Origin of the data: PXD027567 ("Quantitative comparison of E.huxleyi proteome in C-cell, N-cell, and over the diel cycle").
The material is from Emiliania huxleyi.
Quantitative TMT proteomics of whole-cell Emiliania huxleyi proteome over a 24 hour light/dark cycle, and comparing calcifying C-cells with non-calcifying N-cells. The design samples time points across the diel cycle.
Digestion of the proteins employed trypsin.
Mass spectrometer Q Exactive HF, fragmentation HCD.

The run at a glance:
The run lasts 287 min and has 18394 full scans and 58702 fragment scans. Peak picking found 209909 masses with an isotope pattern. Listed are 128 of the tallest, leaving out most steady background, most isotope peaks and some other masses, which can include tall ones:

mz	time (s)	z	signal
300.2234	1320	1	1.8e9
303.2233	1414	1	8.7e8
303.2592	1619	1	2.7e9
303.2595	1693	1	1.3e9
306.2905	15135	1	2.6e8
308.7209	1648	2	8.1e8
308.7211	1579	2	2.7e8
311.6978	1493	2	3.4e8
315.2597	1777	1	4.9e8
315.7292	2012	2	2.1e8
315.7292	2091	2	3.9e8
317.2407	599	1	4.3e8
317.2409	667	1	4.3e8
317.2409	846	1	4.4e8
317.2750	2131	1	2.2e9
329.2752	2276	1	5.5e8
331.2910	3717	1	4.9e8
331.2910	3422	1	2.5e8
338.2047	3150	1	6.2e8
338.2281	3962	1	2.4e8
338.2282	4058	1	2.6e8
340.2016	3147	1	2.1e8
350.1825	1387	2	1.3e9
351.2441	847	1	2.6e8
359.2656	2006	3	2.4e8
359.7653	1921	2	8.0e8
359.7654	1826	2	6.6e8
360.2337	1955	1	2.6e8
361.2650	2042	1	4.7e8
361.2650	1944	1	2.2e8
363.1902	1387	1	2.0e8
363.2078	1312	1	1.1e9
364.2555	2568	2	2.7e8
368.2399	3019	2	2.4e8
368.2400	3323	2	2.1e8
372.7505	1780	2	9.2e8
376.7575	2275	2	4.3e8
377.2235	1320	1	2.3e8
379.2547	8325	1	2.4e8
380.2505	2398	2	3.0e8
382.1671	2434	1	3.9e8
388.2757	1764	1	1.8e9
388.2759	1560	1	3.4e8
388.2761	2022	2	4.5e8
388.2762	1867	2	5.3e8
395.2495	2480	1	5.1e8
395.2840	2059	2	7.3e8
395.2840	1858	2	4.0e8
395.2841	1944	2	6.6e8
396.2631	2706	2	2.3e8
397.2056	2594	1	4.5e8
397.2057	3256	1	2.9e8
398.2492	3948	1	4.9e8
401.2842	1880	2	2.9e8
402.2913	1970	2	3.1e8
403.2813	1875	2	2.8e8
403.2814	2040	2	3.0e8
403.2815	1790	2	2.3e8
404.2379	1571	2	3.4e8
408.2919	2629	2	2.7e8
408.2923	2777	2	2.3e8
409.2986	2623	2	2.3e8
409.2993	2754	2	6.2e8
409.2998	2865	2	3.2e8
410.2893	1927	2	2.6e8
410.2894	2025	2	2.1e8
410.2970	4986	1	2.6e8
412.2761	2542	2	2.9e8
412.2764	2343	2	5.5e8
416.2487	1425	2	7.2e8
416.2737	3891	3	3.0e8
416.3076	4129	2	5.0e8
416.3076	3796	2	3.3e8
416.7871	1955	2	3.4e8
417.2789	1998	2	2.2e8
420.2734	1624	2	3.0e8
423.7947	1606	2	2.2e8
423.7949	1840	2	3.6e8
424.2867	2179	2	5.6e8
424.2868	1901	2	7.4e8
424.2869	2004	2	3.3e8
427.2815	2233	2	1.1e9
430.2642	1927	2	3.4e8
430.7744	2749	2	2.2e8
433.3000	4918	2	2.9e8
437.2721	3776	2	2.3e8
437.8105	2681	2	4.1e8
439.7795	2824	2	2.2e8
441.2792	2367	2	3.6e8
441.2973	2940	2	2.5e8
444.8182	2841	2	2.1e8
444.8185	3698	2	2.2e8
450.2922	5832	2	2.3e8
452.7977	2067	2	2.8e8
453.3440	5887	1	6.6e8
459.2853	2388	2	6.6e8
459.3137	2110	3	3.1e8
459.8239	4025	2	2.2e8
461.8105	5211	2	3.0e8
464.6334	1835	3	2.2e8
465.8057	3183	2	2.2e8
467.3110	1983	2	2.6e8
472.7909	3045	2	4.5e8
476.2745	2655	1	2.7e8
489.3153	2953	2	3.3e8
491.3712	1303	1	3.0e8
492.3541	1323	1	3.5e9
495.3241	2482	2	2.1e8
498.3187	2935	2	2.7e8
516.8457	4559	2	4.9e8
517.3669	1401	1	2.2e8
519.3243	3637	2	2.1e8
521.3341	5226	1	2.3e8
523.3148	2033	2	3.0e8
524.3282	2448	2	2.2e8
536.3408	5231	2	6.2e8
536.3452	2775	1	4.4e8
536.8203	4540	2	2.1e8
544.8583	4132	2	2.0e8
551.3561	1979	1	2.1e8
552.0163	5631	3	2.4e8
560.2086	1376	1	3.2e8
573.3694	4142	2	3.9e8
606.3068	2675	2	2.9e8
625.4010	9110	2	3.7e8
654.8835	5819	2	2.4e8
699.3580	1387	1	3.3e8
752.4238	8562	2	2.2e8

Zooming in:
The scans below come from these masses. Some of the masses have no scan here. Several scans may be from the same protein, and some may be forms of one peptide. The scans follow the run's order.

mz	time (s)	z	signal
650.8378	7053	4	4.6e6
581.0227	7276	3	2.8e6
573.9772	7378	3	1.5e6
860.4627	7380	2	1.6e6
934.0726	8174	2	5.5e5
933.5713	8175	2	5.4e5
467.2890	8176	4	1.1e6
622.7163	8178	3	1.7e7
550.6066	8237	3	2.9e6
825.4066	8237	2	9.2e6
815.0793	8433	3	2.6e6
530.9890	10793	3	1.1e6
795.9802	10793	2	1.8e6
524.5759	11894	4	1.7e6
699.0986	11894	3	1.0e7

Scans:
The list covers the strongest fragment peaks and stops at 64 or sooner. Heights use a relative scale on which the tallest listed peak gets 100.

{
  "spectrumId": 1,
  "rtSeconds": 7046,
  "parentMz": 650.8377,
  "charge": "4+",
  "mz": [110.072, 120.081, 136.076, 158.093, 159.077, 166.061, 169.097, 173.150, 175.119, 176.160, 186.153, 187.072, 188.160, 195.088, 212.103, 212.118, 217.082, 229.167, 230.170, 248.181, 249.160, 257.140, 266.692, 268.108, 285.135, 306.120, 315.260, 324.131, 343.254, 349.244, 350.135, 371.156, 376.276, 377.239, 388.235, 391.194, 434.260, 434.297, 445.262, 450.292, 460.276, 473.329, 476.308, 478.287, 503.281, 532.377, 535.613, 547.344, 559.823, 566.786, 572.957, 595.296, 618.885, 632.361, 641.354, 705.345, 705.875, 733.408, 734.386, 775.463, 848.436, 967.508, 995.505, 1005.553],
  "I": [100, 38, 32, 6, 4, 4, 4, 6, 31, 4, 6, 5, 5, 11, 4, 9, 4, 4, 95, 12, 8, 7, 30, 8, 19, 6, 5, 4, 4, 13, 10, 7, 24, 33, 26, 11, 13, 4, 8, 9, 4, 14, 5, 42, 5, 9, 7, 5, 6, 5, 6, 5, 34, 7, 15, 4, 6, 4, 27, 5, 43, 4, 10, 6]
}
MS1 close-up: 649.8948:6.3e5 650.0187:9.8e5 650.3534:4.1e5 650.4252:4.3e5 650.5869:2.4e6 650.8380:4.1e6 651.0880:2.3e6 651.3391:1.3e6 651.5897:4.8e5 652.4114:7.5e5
Proposed sequence: [TMT6plex]-FTPGTDFHGEYITEGGEK[TMT6plex]R with an M+1 precursor
Assignment confidence: confident
Assignments:
- 175.119: y1 +R
- 532.377: y2 +K[TMT6plex]
- 266.692: y2 2+
- 775.463: y5 +GGE
- 388.235: y5 2+
- 1005.553: y7 +TE
- 503.281: y7 2+
- 559.823: y8 2+ +I
- 641.354: y9 2+ +Y
- 705.875: y10 2+ +E
- 734.386: y11 2+ +G
- 535.613: y12 3+ +H
- 377.239: b1 +[TMT6plex]-F
- 478.287: b2 +T
- 632.361: b4 +PG
- 733.408: b5 +T
- 848.436: b6 +D
- 995.505: b7 +F
- 566.786: b8 2+ +H
- 595.296: b9 2+ +G
- 158.093: y1-NH3
- 460.276: b2-H2O
- 349.244: a1
- 450.292: a2
- 547.344: a3
- 967.508: a7
- 159.077: internal GT
- 187.072: internal GE
- 195.088: internal HG
- 217.082: internal TD
- 257.140: internal FH-CO
- 285.135: internal FH
- 306.120: internal HGE-H2O
- 324.131: internal HGE
- 350.135: internal GEY
- 371.156: internal PGTD
- 110.072: immonium H
- 120.081: immonium F
- 136.076: immonium Y
- 230.170: intact tag

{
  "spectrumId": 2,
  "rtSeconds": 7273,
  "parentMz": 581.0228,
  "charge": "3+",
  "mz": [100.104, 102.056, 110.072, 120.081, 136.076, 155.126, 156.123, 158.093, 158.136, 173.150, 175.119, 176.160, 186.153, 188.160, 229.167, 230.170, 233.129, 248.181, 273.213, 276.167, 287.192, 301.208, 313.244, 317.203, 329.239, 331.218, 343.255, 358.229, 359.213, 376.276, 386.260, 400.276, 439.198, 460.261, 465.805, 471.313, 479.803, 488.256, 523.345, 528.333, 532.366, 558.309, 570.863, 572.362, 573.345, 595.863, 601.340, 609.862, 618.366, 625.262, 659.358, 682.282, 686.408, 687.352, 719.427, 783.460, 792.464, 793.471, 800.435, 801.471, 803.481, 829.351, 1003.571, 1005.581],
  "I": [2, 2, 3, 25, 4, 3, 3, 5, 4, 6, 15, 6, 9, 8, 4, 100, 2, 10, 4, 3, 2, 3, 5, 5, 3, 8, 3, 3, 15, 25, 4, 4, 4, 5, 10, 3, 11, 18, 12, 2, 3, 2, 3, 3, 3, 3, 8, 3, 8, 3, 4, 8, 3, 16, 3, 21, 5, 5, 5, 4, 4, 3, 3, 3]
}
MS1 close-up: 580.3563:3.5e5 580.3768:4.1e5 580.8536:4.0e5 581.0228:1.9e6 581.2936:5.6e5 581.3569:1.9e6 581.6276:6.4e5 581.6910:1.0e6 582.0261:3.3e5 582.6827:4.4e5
Proposed sequence: [TMT6plex]-EELK[TMT6plex]PYFK[TMT6plex]
Assignment confidence: confident
Assignments:
- 376.276: y1 +K[TMT6plex]
- 523.345: y2 +F
- 686.408: y3 +Y
- 783.460: y4 +P
- 570.863: y5 2+ +K[TMT6plex]
- 359.213: b1 +[TMT6plex]-E
- 488.256: b2 +E
- 601.340: b3 +L
- 479.803: b4 2+ +K[TMT6plex]
- 528.333: b5 2+ +P
- 609.862: b6 2+ +Y
- 331.218: a1
- 460.261: a2
- 573.345: a3
- 102.056: immonium E
- 120.081: immonium F
- 136.076: immonium Y
- 230.170: intact tag

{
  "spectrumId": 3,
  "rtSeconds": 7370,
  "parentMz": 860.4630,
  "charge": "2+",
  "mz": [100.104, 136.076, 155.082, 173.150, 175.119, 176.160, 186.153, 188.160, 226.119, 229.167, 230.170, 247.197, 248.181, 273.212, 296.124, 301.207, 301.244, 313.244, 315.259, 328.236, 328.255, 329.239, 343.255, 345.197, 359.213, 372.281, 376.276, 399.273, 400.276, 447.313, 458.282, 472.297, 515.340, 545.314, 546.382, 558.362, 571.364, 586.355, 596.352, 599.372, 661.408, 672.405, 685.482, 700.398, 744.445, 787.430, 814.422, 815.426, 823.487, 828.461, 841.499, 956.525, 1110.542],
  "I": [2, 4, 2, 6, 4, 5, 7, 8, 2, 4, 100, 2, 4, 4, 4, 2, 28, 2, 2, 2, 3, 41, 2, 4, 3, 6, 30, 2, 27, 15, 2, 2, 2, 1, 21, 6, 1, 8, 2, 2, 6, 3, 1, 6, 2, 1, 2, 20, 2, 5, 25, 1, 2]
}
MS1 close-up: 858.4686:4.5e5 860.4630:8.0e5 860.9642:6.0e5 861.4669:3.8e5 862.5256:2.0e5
Proposed sequence: [TMT6plex]-VAWNDPM[Oxidation]DVAK[TMT6plex]
Assignment confidence: confident
Assignments:
- 376.276: y1 +K[TMT6plex]
- 447.313: y2 +A
- 546.382: y3 +V
- 661.408: y4 +D
- 329.239: b1 +[TMT6plex]-V
- 400.276: b2 +A
- 586.355: b3 +W
- 700.398: b4 +N
- 815.426: b5 +D
- 744.445: y5-CH4SO
- 841.499: y6-CH4SO
- 956.525: y7-CH4SO
- 1110.542: b8-CH4SO
- 301.244: a1
- 372.281: a2
- 558.362: a3
- 672.405: a4
- 787.430: a5
- 828.461: parent-CH4SO 2+
- 230.170: intact tag

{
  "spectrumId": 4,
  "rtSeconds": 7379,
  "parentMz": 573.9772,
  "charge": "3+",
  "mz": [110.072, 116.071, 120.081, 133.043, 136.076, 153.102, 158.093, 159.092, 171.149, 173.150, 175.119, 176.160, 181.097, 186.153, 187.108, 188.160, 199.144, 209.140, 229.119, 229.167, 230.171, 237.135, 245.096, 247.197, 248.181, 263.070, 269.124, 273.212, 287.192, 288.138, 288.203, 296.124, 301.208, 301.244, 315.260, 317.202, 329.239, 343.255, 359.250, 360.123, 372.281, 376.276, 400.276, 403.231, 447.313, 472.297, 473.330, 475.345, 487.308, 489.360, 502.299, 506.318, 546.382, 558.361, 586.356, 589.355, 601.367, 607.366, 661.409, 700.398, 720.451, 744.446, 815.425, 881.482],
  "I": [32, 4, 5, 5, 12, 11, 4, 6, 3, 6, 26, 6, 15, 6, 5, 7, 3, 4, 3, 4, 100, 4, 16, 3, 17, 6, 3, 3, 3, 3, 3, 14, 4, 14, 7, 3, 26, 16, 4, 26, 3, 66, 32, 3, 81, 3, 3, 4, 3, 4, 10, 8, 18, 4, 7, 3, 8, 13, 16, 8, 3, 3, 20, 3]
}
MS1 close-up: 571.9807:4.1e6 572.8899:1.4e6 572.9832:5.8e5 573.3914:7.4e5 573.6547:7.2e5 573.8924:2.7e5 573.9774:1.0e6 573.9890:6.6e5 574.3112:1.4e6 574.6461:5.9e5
Same neutral mass as scan 3, in a different charge state and at about the same time. Recurring here: scan 3's b2, b3, b4, b5, y1, y2, y3 and y4.
Proposed sequence: [TMT6plex]-VAWNDPM[Oxidation]DVAK[TMT6plex]
Assignment confidence: confident
Assignments:
- 376.276: y1 +K[TMT6plex]
- 447.313: y2 +A
- 546.382: y3 +V
- 661.409: y4 +D
- 329.239: b1 +[TMT6plex]-V
- 400.276: b2 +A
- 586.356: b3 +W
- 700.398: b4 +N
- 815.425: b5 +D
- 359.250: y1-NH3
- 744.446: y5-CH4SO
- 301.244: a1
- 372.281: a2
- 558.361: a3
- 360.123: internal DPM[Oxidation]
- 159.092: immonium W
- 230.171: intact tag

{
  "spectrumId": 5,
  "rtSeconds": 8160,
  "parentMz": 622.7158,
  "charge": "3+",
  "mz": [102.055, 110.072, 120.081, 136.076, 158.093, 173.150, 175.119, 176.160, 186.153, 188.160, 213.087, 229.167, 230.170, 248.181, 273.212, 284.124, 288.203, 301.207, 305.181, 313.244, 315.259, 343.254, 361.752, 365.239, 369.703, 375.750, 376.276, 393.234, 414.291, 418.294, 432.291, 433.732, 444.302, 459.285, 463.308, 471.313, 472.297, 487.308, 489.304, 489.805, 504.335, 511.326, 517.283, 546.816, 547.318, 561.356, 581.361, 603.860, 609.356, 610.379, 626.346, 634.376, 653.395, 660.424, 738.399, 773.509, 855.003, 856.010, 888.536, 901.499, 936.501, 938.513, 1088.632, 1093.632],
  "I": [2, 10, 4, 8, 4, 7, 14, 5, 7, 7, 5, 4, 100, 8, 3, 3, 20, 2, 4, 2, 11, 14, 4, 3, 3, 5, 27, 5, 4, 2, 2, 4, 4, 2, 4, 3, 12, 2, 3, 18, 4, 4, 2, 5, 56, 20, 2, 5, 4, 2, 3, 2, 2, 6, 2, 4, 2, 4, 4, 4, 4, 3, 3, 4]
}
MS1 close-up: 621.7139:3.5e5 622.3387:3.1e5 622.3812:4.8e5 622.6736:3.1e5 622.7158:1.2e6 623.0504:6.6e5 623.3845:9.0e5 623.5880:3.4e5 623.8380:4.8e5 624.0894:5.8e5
Proposed sequence: [TMT6plex]-YK[TMT6plex]LDDIVGQK[TMT6plex]
Assignment confidence: confident
Assignments:
- 376.276: y1 +K[TMT6plex]
- 504.335: y2 +Q
- 561.356: y3 +G
- 660.424: y4 +V
- 773.509: y5 +I
- 888.536: y6 +D
- 393.234: b1 +[TMT6plex]-Y
- 375.750: b2 2+ +K[TMT6plex]
- 432.291: b3 2+ +L
- 489.805: b4 2+ +D
- 1093.632: b5 +D
- 547.318: b5 2+
- 603.860: b6 2+ +I
- 653.395: b7 2+ +V
- 487.308: y2-NH3
- 365.239: a1
- 136.076: immonium Y
- 230.170: intact tag

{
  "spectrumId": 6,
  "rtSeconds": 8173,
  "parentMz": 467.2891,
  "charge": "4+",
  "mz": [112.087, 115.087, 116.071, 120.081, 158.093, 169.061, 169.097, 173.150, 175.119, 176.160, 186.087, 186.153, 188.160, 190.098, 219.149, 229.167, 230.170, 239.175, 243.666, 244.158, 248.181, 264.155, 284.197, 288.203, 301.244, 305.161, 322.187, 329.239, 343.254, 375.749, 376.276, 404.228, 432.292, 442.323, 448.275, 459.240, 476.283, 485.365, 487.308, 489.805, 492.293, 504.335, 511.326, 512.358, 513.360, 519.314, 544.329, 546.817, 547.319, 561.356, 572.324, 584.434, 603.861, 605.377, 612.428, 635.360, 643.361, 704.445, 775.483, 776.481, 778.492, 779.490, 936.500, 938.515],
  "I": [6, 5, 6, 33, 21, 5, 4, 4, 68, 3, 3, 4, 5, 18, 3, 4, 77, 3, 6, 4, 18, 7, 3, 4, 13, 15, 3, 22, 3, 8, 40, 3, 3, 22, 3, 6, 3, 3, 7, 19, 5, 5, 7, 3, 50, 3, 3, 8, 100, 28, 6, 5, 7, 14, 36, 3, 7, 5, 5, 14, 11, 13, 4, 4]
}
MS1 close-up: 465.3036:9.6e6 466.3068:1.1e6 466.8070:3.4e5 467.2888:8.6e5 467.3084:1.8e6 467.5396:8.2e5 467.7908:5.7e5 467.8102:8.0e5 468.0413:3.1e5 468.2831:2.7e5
Same neutral mass as scan 5, in a different charge state and at about the same time. The peaks in common include scan 5's b2 2+, b3 2+, b4 2+, b5 2+, b6 2+, y1, y2 and y3.
Proposed sequence: [TMT6plex]-YK[TMT6plex]LDDIVGQK[TMT6plex]
Assignment confidence: confident
Assignments:
- 376.276: y1 +K[TMT6plex]
- 504.335: y2 +Q
- 561.356: y3 +G
- 375.749: b2 2+ +[TMT6plex]-YK[TMT6plex]
- 432.292: b3 2+ +L
- 489.805: b4 2+ +D
- 547.319: b5 2+ +D
- 603.861: b6 2+ +I
- 487.308: y2-NH3
- 244.158: y2-NH3 2+
- 544.329: y3-NH3
- 230.170: intact tag

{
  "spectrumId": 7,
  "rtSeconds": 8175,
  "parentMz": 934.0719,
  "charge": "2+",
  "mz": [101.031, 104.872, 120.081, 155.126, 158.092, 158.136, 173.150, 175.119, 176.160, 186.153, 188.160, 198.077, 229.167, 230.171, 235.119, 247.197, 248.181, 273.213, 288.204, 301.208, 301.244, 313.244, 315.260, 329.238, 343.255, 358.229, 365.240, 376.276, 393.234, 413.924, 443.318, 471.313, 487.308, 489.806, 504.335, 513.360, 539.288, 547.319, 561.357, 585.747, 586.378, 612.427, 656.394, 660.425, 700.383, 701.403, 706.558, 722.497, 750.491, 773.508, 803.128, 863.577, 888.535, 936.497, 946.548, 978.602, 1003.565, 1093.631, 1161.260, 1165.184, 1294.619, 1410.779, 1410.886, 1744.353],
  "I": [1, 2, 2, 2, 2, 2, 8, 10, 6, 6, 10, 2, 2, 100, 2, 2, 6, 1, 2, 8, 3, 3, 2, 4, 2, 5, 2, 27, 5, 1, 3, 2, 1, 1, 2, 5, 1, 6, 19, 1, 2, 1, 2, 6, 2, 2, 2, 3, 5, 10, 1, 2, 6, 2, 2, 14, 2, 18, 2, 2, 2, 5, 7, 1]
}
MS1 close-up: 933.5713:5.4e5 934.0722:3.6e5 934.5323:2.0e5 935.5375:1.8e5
Proposed sequence: [TMT6plex]-YK[TMT6plex]LDDIVGQK[TMT6plex] with an M+1 precursor
Assignment confidence: confident
Assignments:
- 376.276: y1 +K[TMT6plex]
- 504.335: y2 +Q
- 561.357: y3 +G
- 660.425: y4 +V
- 773.508: y5 +I
- 888.535: y6 +D
- 1003.565: y7 +D
- 393.234: b1 +[TMT6plex]-Y
- 750.491: b2 +K[TMT6plex]
- 863.577: b3 +L
- 978.602: b4 +D
- 1093.631: b5 +D
- 547.319: b5 2+
- 487.308: y2-NH3
- 365.240: a1
- 722.497: a2
- 586.378: internal K[TMT6plex]LD
- 701.403: internal K[TMT6plex]LDD
- 230.171: intact tag

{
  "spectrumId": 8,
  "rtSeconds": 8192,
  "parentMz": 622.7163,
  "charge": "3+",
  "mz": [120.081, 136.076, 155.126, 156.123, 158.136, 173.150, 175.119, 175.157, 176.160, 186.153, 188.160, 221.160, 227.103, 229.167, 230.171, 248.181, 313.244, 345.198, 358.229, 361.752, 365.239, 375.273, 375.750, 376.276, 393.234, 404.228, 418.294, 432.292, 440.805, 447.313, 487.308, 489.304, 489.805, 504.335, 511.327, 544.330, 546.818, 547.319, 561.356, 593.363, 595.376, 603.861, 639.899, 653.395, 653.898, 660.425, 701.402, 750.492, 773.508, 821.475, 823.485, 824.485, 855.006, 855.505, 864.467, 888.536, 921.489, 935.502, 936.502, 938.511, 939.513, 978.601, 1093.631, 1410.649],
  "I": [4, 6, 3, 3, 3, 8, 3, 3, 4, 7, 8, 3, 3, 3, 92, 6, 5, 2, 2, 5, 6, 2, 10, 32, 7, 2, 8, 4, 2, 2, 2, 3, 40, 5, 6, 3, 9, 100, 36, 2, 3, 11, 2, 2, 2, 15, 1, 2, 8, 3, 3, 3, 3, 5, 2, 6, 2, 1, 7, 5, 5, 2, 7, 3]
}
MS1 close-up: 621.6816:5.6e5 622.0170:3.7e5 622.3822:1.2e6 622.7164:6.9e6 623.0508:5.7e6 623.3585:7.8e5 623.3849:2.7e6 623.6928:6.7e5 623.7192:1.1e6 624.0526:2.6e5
Same neutral mass as scan 6, at another charge and at about the same time. Recurring here: scan 6's b2 2+, b3 2+, b4 2+, b5 2+, b6 2+, y1, y2 and y3.
Proposed sequence: [TMT6plex]-YK[TMT6plex]LDDIVGQK[TMT6plex]
Assignment confidence: confident
Assignments:
- 376.276: y1 +K[TMT6plex]
- 504.335: y2 +Q
- 561.356: y3 +G
- 660.425: y4 +V
- 773.508: y5 +I
- 888.536: y6 +D
- 393.234: b1 +[TMT6plex]-Y
- 750.492: b2 +K[TMT6plex]
- 375.750: b2 2+
- 432.292: b3 2+ +L
- 978.601: b4 +D
- 489.805: b4 2+
- 1093.631: b5 +D
- 547.319: b5 2+
- 603.861: b6 2+ +I
- 653.395: b7 2+ +V
- 487.308: y2-NH3
- 544.330: y3-NH3
- 365.239: a1
- 701.402: internal K[TMT6plex]LDD
- 136.076: immonium Y
- 230.171: intact tag
- 653.898: b7 2+ isotope

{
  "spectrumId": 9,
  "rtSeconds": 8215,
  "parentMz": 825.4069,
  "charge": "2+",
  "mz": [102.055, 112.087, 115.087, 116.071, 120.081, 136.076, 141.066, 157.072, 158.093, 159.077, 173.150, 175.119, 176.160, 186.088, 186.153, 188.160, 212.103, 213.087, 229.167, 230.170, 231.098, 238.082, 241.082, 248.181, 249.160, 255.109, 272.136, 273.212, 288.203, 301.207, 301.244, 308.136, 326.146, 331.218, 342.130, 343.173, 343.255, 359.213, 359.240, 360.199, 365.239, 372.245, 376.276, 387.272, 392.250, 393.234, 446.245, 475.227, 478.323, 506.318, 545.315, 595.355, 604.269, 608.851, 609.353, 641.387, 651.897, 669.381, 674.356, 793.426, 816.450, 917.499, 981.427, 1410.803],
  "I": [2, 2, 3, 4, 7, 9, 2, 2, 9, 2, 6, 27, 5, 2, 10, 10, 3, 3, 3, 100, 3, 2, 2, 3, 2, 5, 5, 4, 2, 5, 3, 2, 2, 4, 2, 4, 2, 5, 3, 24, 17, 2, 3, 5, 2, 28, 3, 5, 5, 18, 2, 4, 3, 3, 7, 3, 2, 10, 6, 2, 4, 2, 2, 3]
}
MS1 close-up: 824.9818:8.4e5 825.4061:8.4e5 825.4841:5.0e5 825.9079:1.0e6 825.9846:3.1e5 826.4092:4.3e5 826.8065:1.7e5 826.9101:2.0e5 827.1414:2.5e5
Proposed sequence: [TMT6plex]-YLYFTEEDANR
Assignment confidence: confident
Assignments:
- 175.119: y1 +R
- 360.199: y3 +AN
- 475.227: y4 +D
- 604.269: y5 +E
- 981.427: y8 +FTE
- 393.234: b1 +[TMT6plex]-Y
- 506.318: b2 +L
- 669.381: b3 +Y
- 816.450: b4 +F
- 917.499: b5 +T
- 158.093: y1-NH3
- 272.136: y2-NH3
- 343.173: y3-NH3
- 365.239: a1
- 478.323: a2
- 641.387: a3
- 186.088: internal AN
- 213.087: internal TE-H2O
- 231.098: internal TE
- 102.055: immonium E
- 112.087: immonium R-NH3
- 120.081: immonium F
- 136.076: immonium Y
- 230.170: intact tag

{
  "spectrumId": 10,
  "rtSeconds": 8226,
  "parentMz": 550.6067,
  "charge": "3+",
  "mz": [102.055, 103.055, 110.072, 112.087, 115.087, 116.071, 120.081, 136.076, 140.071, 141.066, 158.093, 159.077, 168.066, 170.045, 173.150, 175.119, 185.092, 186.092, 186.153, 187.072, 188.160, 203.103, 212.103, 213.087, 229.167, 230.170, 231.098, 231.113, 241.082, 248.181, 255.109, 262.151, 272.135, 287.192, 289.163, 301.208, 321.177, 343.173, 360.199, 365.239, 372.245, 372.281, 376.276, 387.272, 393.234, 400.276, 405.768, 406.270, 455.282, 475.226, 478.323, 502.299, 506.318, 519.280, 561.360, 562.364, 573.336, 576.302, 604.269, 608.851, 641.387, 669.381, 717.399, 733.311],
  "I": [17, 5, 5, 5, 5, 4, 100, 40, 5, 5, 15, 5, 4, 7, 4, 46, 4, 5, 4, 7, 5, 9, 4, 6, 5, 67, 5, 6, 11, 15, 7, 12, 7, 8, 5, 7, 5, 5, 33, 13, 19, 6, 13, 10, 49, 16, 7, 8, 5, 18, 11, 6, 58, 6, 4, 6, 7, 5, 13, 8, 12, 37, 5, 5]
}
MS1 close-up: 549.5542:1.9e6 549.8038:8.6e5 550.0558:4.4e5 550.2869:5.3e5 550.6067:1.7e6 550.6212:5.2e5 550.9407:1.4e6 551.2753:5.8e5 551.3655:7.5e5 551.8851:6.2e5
The same neutral mass as scan 9, in a different charge state and at about the same time. Recurring here: that scan's b1, b2, b3, y1, y3, y4 and y5.
Proposed sequence: [TMT6plex]-YLYFTEEDANR
Assignment confidence: confident
Assignments:
- 175.119: y1 +R
- 289.163: y2 +N
- 360.199: y3 +A
- 475.226: y4 +D
- 604.269: y5 +E
- 733.311: y6 +E
- 393.234: b1 +[TMT6plex]-Y
- 506.318: b2 +L
- 669.381: b3 +Y
- 158.093: y1-NH3
- 272.135: y2-NH3
- 343.173: y3-NH3
- 365.239: a1
- 478.323: a2
- 641.387: a3
- 159.077: internal DA-CO
- 187.072: internal DA
- 203.103: internal TE-CO
- 213.087: internal TE-H2O
- 231.098: internal TE
- 102.055: immonium E
- 112.087: immonium R-NH3
- 120.081: immonium F
- 136.076: immonium Y
- 230.170: intact tag

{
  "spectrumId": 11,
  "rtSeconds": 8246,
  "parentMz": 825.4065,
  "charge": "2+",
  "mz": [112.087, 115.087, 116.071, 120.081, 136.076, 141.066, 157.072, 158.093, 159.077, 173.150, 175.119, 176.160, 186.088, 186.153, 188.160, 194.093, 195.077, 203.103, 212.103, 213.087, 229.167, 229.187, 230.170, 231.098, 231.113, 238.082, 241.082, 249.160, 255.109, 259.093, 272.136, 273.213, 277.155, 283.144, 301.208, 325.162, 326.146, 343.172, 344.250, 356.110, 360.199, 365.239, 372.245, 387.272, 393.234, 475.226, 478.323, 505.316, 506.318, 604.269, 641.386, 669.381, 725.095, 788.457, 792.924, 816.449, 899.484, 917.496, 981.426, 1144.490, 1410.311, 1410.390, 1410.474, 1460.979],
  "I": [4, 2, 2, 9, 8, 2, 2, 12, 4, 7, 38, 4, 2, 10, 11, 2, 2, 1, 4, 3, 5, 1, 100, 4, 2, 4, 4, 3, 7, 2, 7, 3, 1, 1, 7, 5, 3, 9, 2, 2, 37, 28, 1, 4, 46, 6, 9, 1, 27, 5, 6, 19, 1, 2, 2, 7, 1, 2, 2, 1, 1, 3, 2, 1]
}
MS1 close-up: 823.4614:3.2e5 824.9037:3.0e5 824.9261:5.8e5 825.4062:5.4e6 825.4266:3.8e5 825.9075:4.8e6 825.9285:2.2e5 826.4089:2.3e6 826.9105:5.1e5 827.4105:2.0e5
Same neutral mass as scan 10, at another charge and at about the same time. Recurring here: scan 10's b1, b2, b3, y1, y3, y4 and y5.
Proposed sequence: [TMT6plex]-YLYFTEEDANR
Assignment confidence: confident
Assignments:
- 175.119: y1 +R
- 360.199: y3 +AN
- 475.226: y4 +D
- 604.269: y5 +E
- 981.426: y8 +FTE
- 1144.490: y9 +Y
- 393.234: b1 +[TMT6plex]-Y
- 506.318: b2 +L
- 669.381: b3 +Y
- 816.449: b4 +F
- 917.496: b5 +T
- 158.093: y1-NH3
- 272.136: y2-NH3
- 343.172: y3-NH3
- 899.484: b5-H2O
- 365.239: a1
- 478.323: a2
- 641.386: a3
- 788.457: a4
- 186.088: internal AN
- 203.103: internal TE-CO
- 213.087: internal TE-H2O
- 231.098: internal TE
- 241.082: internal EE-H2O
- 249.160: internal LY-CO
- 259.093: internal EE
- 277.155: internal LY
- 112.087: immonium R-NH3
- 120.081: immonium F
- 136.076: immonium Y
- 230.170: intact tag

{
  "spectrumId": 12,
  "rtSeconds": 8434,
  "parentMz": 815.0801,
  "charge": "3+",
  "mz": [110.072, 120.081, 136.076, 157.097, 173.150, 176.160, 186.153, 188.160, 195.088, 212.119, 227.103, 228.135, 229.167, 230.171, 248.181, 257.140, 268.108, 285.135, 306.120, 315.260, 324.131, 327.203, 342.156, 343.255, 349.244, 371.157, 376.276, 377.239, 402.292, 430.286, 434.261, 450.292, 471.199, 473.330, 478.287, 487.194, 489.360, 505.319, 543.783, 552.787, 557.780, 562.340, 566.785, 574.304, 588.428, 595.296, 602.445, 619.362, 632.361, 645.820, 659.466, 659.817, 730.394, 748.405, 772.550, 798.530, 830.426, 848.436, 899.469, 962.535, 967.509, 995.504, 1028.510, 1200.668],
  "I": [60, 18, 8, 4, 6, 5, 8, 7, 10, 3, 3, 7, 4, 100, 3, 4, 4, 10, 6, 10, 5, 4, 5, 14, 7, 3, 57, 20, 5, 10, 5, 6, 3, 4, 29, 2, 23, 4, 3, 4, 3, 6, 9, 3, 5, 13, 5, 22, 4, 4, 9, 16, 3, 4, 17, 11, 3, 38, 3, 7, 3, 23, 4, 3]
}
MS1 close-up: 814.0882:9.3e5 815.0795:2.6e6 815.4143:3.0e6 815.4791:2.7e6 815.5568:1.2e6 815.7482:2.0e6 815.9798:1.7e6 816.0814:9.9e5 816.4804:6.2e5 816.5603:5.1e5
Proposed sequence: [TMT6plex]-FTPGTDFHGEYITEGGEK[TMT6plex]
Assignment confidence: confident
Assignments:
- 376.276: y1 +K[TMT6plex]
- 505.319: y2 +E
- 562.340: y3 +G
- 619.362: y4 +G
- 748.405: y5 +E
- 962.535: y7 +IT
- 377.239: b1 +[TMT6plex]-F
- 478.287: b2 +T
- 632.361: b4 +PG
- 848.436: b6 +TD
- 995.504: b7 +F
- 566.785: b8 2+ +H
- 595.296: b9 2+ +G
- 659.817: b10 2+ +E
- 730.394: y5-H2O
- 830.426: b6-H2O
- 557.780: b8-H2O 2+
- 349.244: a1
- 450.292: a2
- 967.509: a7
- 195.088: internal HG
- 257.140: internal FH-CO
- 285.135: internal FH
- 306.120: internal HGE-H2O
- 324.131: internal HGE
- 342.156: internal FHG
- 371.157: internal PGTD
- 471.199: internal FHGE
- 487.194: internal HGEY
- 110.072: immonium H
- 120.081: immonium F
- 136.076: immonium Y
- 230.171: intact tag
Probably mixed in: [TMT6plex]-LSPENEELLK[TMT6plex] (2+), giving b2 430.286, y2 489.360, y3 602.445, b6 899.469, b7 1028.510, y8 1200.668

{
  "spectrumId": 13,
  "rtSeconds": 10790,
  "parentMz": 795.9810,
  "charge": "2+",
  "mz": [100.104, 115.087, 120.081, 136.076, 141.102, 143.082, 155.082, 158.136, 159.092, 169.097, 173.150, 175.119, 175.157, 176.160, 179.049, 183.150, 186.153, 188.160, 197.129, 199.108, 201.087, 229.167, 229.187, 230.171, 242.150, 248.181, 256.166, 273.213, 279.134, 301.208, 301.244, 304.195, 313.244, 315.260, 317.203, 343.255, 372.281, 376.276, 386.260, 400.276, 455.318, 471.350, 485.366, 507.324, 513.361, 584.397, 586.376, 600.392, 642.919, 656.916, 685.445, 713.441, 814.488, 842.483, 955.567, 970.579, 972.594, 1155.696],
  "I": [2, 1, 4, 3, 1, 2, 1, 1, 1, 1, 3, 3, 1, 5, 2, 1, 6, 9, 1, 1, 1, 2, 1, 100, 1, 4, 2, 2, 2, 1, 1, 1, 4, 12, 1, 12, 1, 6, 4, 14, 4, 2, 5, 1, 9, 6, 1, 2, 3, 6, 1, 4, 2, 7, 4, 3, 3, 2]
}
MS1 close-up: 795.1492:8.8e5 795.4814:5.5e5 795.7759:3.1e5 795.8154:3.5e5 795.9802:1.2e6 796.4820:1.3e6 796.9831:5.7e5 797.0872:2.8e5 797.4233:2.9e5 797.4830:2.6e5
Proposed sequence: [TMT6plex]-IGLAEELK[TMT6plex]PY
Assignment confidence: confident
Assignments:
- 279.134: y2 +PY
- 343.255: b1 +[TMT6plex]-I
- 400.276: b2 +G
- 513.361: b3 +L
- 584.397: b4 +A
- 713.441: b5 +E
- 842.483: b6 +E
- 955.567: b7 +L
- 656.916: b8 2+ +K[TMT6plex]
- 315.260: a1
- 372.281: a2
- 485.366: a3
- 685.445: a5
- 814.488: a6
- 242.150: internal GLA
- 600.392: internal ELK[TMT6plex]
- 136.076: immonium Y
- 230.171: intact tag

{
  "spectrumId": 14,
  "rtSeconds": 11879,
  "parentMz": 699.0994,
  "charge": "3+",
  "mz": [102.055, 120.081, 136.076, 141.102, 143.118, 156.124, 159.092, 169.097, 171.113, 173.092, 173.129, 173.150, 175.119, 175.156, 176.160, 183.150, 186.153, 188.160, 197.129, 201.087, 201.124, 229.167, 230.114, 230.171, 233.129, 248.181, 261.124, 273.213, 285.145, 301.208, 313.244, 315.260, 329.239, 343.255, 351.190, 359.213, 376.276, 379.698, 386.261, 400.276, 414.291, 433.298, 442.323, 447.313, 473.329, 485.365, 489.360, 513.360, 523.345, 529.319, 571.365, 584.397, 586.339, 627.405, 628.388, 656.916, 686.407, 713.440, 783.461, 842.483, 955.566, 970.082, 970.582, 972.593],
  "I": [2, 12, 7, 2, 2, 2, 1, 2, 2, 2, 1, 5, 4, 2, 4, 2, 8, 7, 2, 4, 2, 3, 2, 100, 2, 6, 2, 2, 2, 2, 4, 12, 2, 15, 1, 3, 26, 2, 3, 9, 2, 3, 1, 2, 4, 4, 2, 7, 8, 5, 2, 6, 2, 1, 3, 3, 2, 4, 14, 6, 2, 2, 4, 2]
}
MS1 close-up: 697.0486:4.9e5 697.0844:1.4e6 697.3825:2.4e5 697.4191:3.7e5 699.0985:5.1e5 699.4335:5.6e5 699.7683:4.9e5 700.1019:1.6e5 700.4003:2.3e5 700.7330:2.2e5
Compared with scan 2, this peptide measures about 354.23 Da heavier. Shared peaks include scan 2's y1, y2, y3 and y4. Moved by the same mass, divided by the ion's charge: scan 2's b1 to 713.440 (b5 here), b2 to 842.483 (b6 here), b3 to 955.566 (b7 here), b4 2+ to 656.916 (b8 2+ here).
Proposed sequence: [TMT6plex]-IGLAEELK[TMT6plex]PYFK[TMT6plex]
Assignment confidence: confident
Assignments:
- 376.276: y1 +K[TMT6plex]
- 523.345: y2 +F
- 686.407: y3 +Y
- 783.461: y4 +P
- 627.405: y6 2+ +LK[TMT6plex]
- 343.255: b1 +[TMT6plex]-I
- 400.276: b2 +G
- 513.360: b3 +L
- 584.397: b4 +A
- 713.440: b5 +E
- 842.483: b6 +E
- 955.566: b7 +L
- 656.916: b8 2+ +K[TMT6plex]
- 315.260: a1
- 485.365: a3
- 102.055: immonium E
- 120.081: immonium F
- 136.076: immonium Y
- 230.171: intact tag

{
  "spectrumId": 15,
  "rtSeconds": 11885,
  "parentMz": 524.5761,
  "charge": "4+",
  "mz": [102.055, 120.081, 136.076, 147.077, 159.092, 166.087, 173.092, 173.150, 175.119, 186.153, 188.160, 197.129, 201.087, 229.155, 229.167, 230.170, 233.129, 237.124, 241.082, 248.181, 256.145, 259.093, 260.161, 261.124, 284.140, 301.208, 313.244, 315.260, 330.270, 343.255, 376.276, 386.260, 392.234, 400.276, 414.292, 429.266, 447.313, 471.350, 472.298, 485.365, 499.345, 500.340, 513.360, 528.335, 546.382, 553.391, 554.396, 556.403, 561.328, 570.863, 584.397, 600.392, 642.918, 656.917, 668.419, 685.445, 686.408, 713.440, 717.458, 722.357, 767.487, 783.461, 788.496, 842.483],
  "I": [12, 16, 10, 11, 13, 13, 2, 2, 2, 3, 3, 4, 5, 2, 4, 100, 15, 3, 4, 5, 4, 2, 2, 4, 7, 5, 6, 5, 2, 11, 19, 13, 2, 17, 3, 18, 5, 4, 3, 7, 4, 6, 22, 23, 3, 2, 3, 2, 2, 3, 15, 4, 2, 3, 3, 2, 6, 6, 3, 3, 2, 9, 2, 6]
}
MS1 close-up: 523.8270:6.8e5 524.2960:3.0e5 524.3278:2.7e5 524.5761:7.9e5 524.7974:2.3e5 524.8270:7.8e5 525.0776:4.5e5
The same neutral mass as scan 14, in a different charge state and at about the same time. Shared peaks include that scan's b3, b4, b5, b6, b8 2+, y1, y3 and y4.
Proposed sequence: [TMT6plex]-IGLAEELK[TMT6plex]PYFK[TMT6plex]
Assignment confidence: confident
Assignments:
- 376.276: y1 +K[TMT6plex]
- 686.408: y3 +YF
- 783.461: y4 +P
- 392.234: y4 2+
- 570.863: y5 2+ +K[TMT6plex]
- 343.255: b1 +[TMT6plex]-I
- 400.276: b2 +G
- 513.360: b3 +L
- 584.397: b4 +A
- 713.440: b5 +E
- 842.483: b6 +E
- 656.917: b8 2+ +LK[TMT6plex]
- 315.260: a1
- 485.365: a3
- 556.403: a4
- 685.445: a5
- 600.392: internal ELK[TMT6plex]
- 102.055: immonium E
- 120.081: immonium F
- 136.076: immonium Y
- 230.170: intact tag

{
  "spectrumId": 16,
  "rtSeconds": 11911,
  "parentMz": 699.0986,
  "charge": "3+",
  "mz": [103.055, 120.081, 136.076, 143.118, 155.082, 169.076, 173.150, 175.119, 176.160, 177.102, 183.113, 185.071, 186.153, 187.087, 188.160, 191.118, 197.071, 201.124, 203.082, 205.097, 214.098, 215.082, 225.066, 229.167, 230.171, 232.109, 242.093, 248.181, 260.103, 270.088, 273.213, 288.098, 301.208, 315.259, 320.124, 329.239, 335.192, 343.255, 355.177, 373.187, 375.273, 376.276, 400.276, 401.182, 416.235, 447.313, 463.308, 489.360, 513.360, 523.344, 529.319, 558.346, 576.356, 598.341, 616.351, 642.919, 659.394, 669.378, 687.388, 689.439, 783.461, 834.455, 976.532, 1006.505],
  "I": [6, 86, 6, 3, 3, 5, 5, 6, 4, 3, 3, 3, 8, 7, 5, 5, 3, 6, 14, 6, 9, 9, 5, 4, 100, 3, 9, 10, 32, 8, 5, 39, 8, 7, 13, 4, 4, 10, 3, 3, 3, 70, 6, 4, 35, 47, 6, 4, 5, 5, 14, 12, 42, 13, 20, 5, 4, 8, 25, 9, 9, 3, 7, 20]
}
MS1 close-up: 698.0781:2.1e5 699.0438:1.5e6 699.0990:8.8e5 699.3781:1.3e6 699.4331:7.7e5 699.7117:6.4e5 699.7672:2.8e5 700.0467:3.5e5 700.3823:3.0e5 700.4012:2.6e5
Same neutral mass as scan 15, at another charge and at about the same time. The peaks in common include scan 15's b1, b2, b3, y1 and y4.
Proposed sequence: [TMT6plex]-IGLAEELK[TMT6plex]PYFK[TMT6plex]
Assignment confidence: confident
Assignments:
- 376.276: y1 +K[TMT6plex]
- 523.344: y2 +F
- 783.461: y4 +PY
- 343.255: b1 +[TMT6plex]-I
- 400.276: b2 +G
- 513.360: b3 +L
- 669.378: y3-NH3
- 335.192: y3-NH3 2+
- 315.259: a1
- 120.081: immonium F
- 136.076: immonium Y
- 230.171: intact tag

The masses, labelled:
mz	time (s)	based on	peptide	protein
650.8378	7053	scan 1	[TMT6plex]-FTPGTDFHGEYITEGGEK[TMT6plex]R with an M+1 precursor	Acetyl-CoA carboxylase (A0A7S3X210)
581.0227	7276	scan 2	[TMT6plex]-EELK[TMT6plex]PYFK[TMT6plex]	Acetyl-CoA carboxylase (A0A7S3X210)
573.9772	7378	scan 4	[TMT6plex]-VAWNDPM[Oxidation]DVAK[TMT6plex]	Acetyl-CoA carboxylase (A0A7S3X210)
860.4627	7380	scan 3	[TMT6plex]-VAWNDPM[Oxidation]DVAK[TMT6plex]	Acetyl-CoA carboxylase (A0A7S3X210)
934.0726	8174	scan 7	[TMT6plex]-YK[TMT6plex]LDDIVGQK[TMT6plex] with an M+1 precursor	Acetyl-CoA carboxylase (A0A7S3X210)
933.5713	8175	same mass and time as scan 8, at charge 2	[TMT6plex]-YK[TMT6plex]LDDIVGQK[TMT6plex]	Acetyl-CoA carboxylase (A0A7S3X210)
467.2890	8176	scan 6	[TMT6plex]-YK[TMT6plex]LDDIVGQK[TMT6plex]	Acetyl-CoA carboxylase (A0A7S3X210)
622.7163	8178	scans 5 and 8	[TMT6plex]-YK[TMT6plex]LDDIVGQK[TMT6plex]	Acetyl-CoA carboxylase (A0A7S3X210)
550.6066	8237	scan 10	[TMT6plex]-YLYFTEEDANR	Acetyl-CoA carboxylase (A0A7S3X210)
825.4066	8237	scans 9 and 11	[TMT6plex]-YLYFTEEDANR	Acetyl-CoA carboxylase (A0A7S3X210)
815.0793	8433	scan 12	[TMT6plex]-FTPGTDFHGEYITEGGEK[TMT6plex]	Acetyl-CoA carboxylase (A0A7S3X210)
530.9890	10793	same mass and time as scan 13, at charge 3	[TMT6plex]-IGLAEELK[TMT6plex]PY	Acetyl-CoA carboxylase (A0A7S3X210)
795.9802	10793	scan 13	[TMT6plex]-IGLAEELK[TMT6plex]PY	Acetyl-CoA carboxylase (A0A7S3X210)
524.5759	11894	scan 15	[TMT6plex]-IGLAEELK[TMT6plex]PYFK[TMT6plex]	Acetyl-CoA carboxylase (A0A7S3X210)
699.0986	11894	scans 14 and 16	[TMT6plex]-IGLAEELK[TMT6plex]PYFK[TMT6plex]	Acetyl-CoA carboxylase (A0A7S3X210)

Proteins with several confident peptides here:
- Scans 1, 2, 3, 4, 5, 6, 7, 8, 9, 10, 11, 12, 13, 14, 15 and 16: 8 peptides of Acetyl-CoA carboxylase (EHUX00137_LOCUS42096, A0A7S3X210). These scans cover residues 1621-1643 and 1647-1686 of its 2008 residues.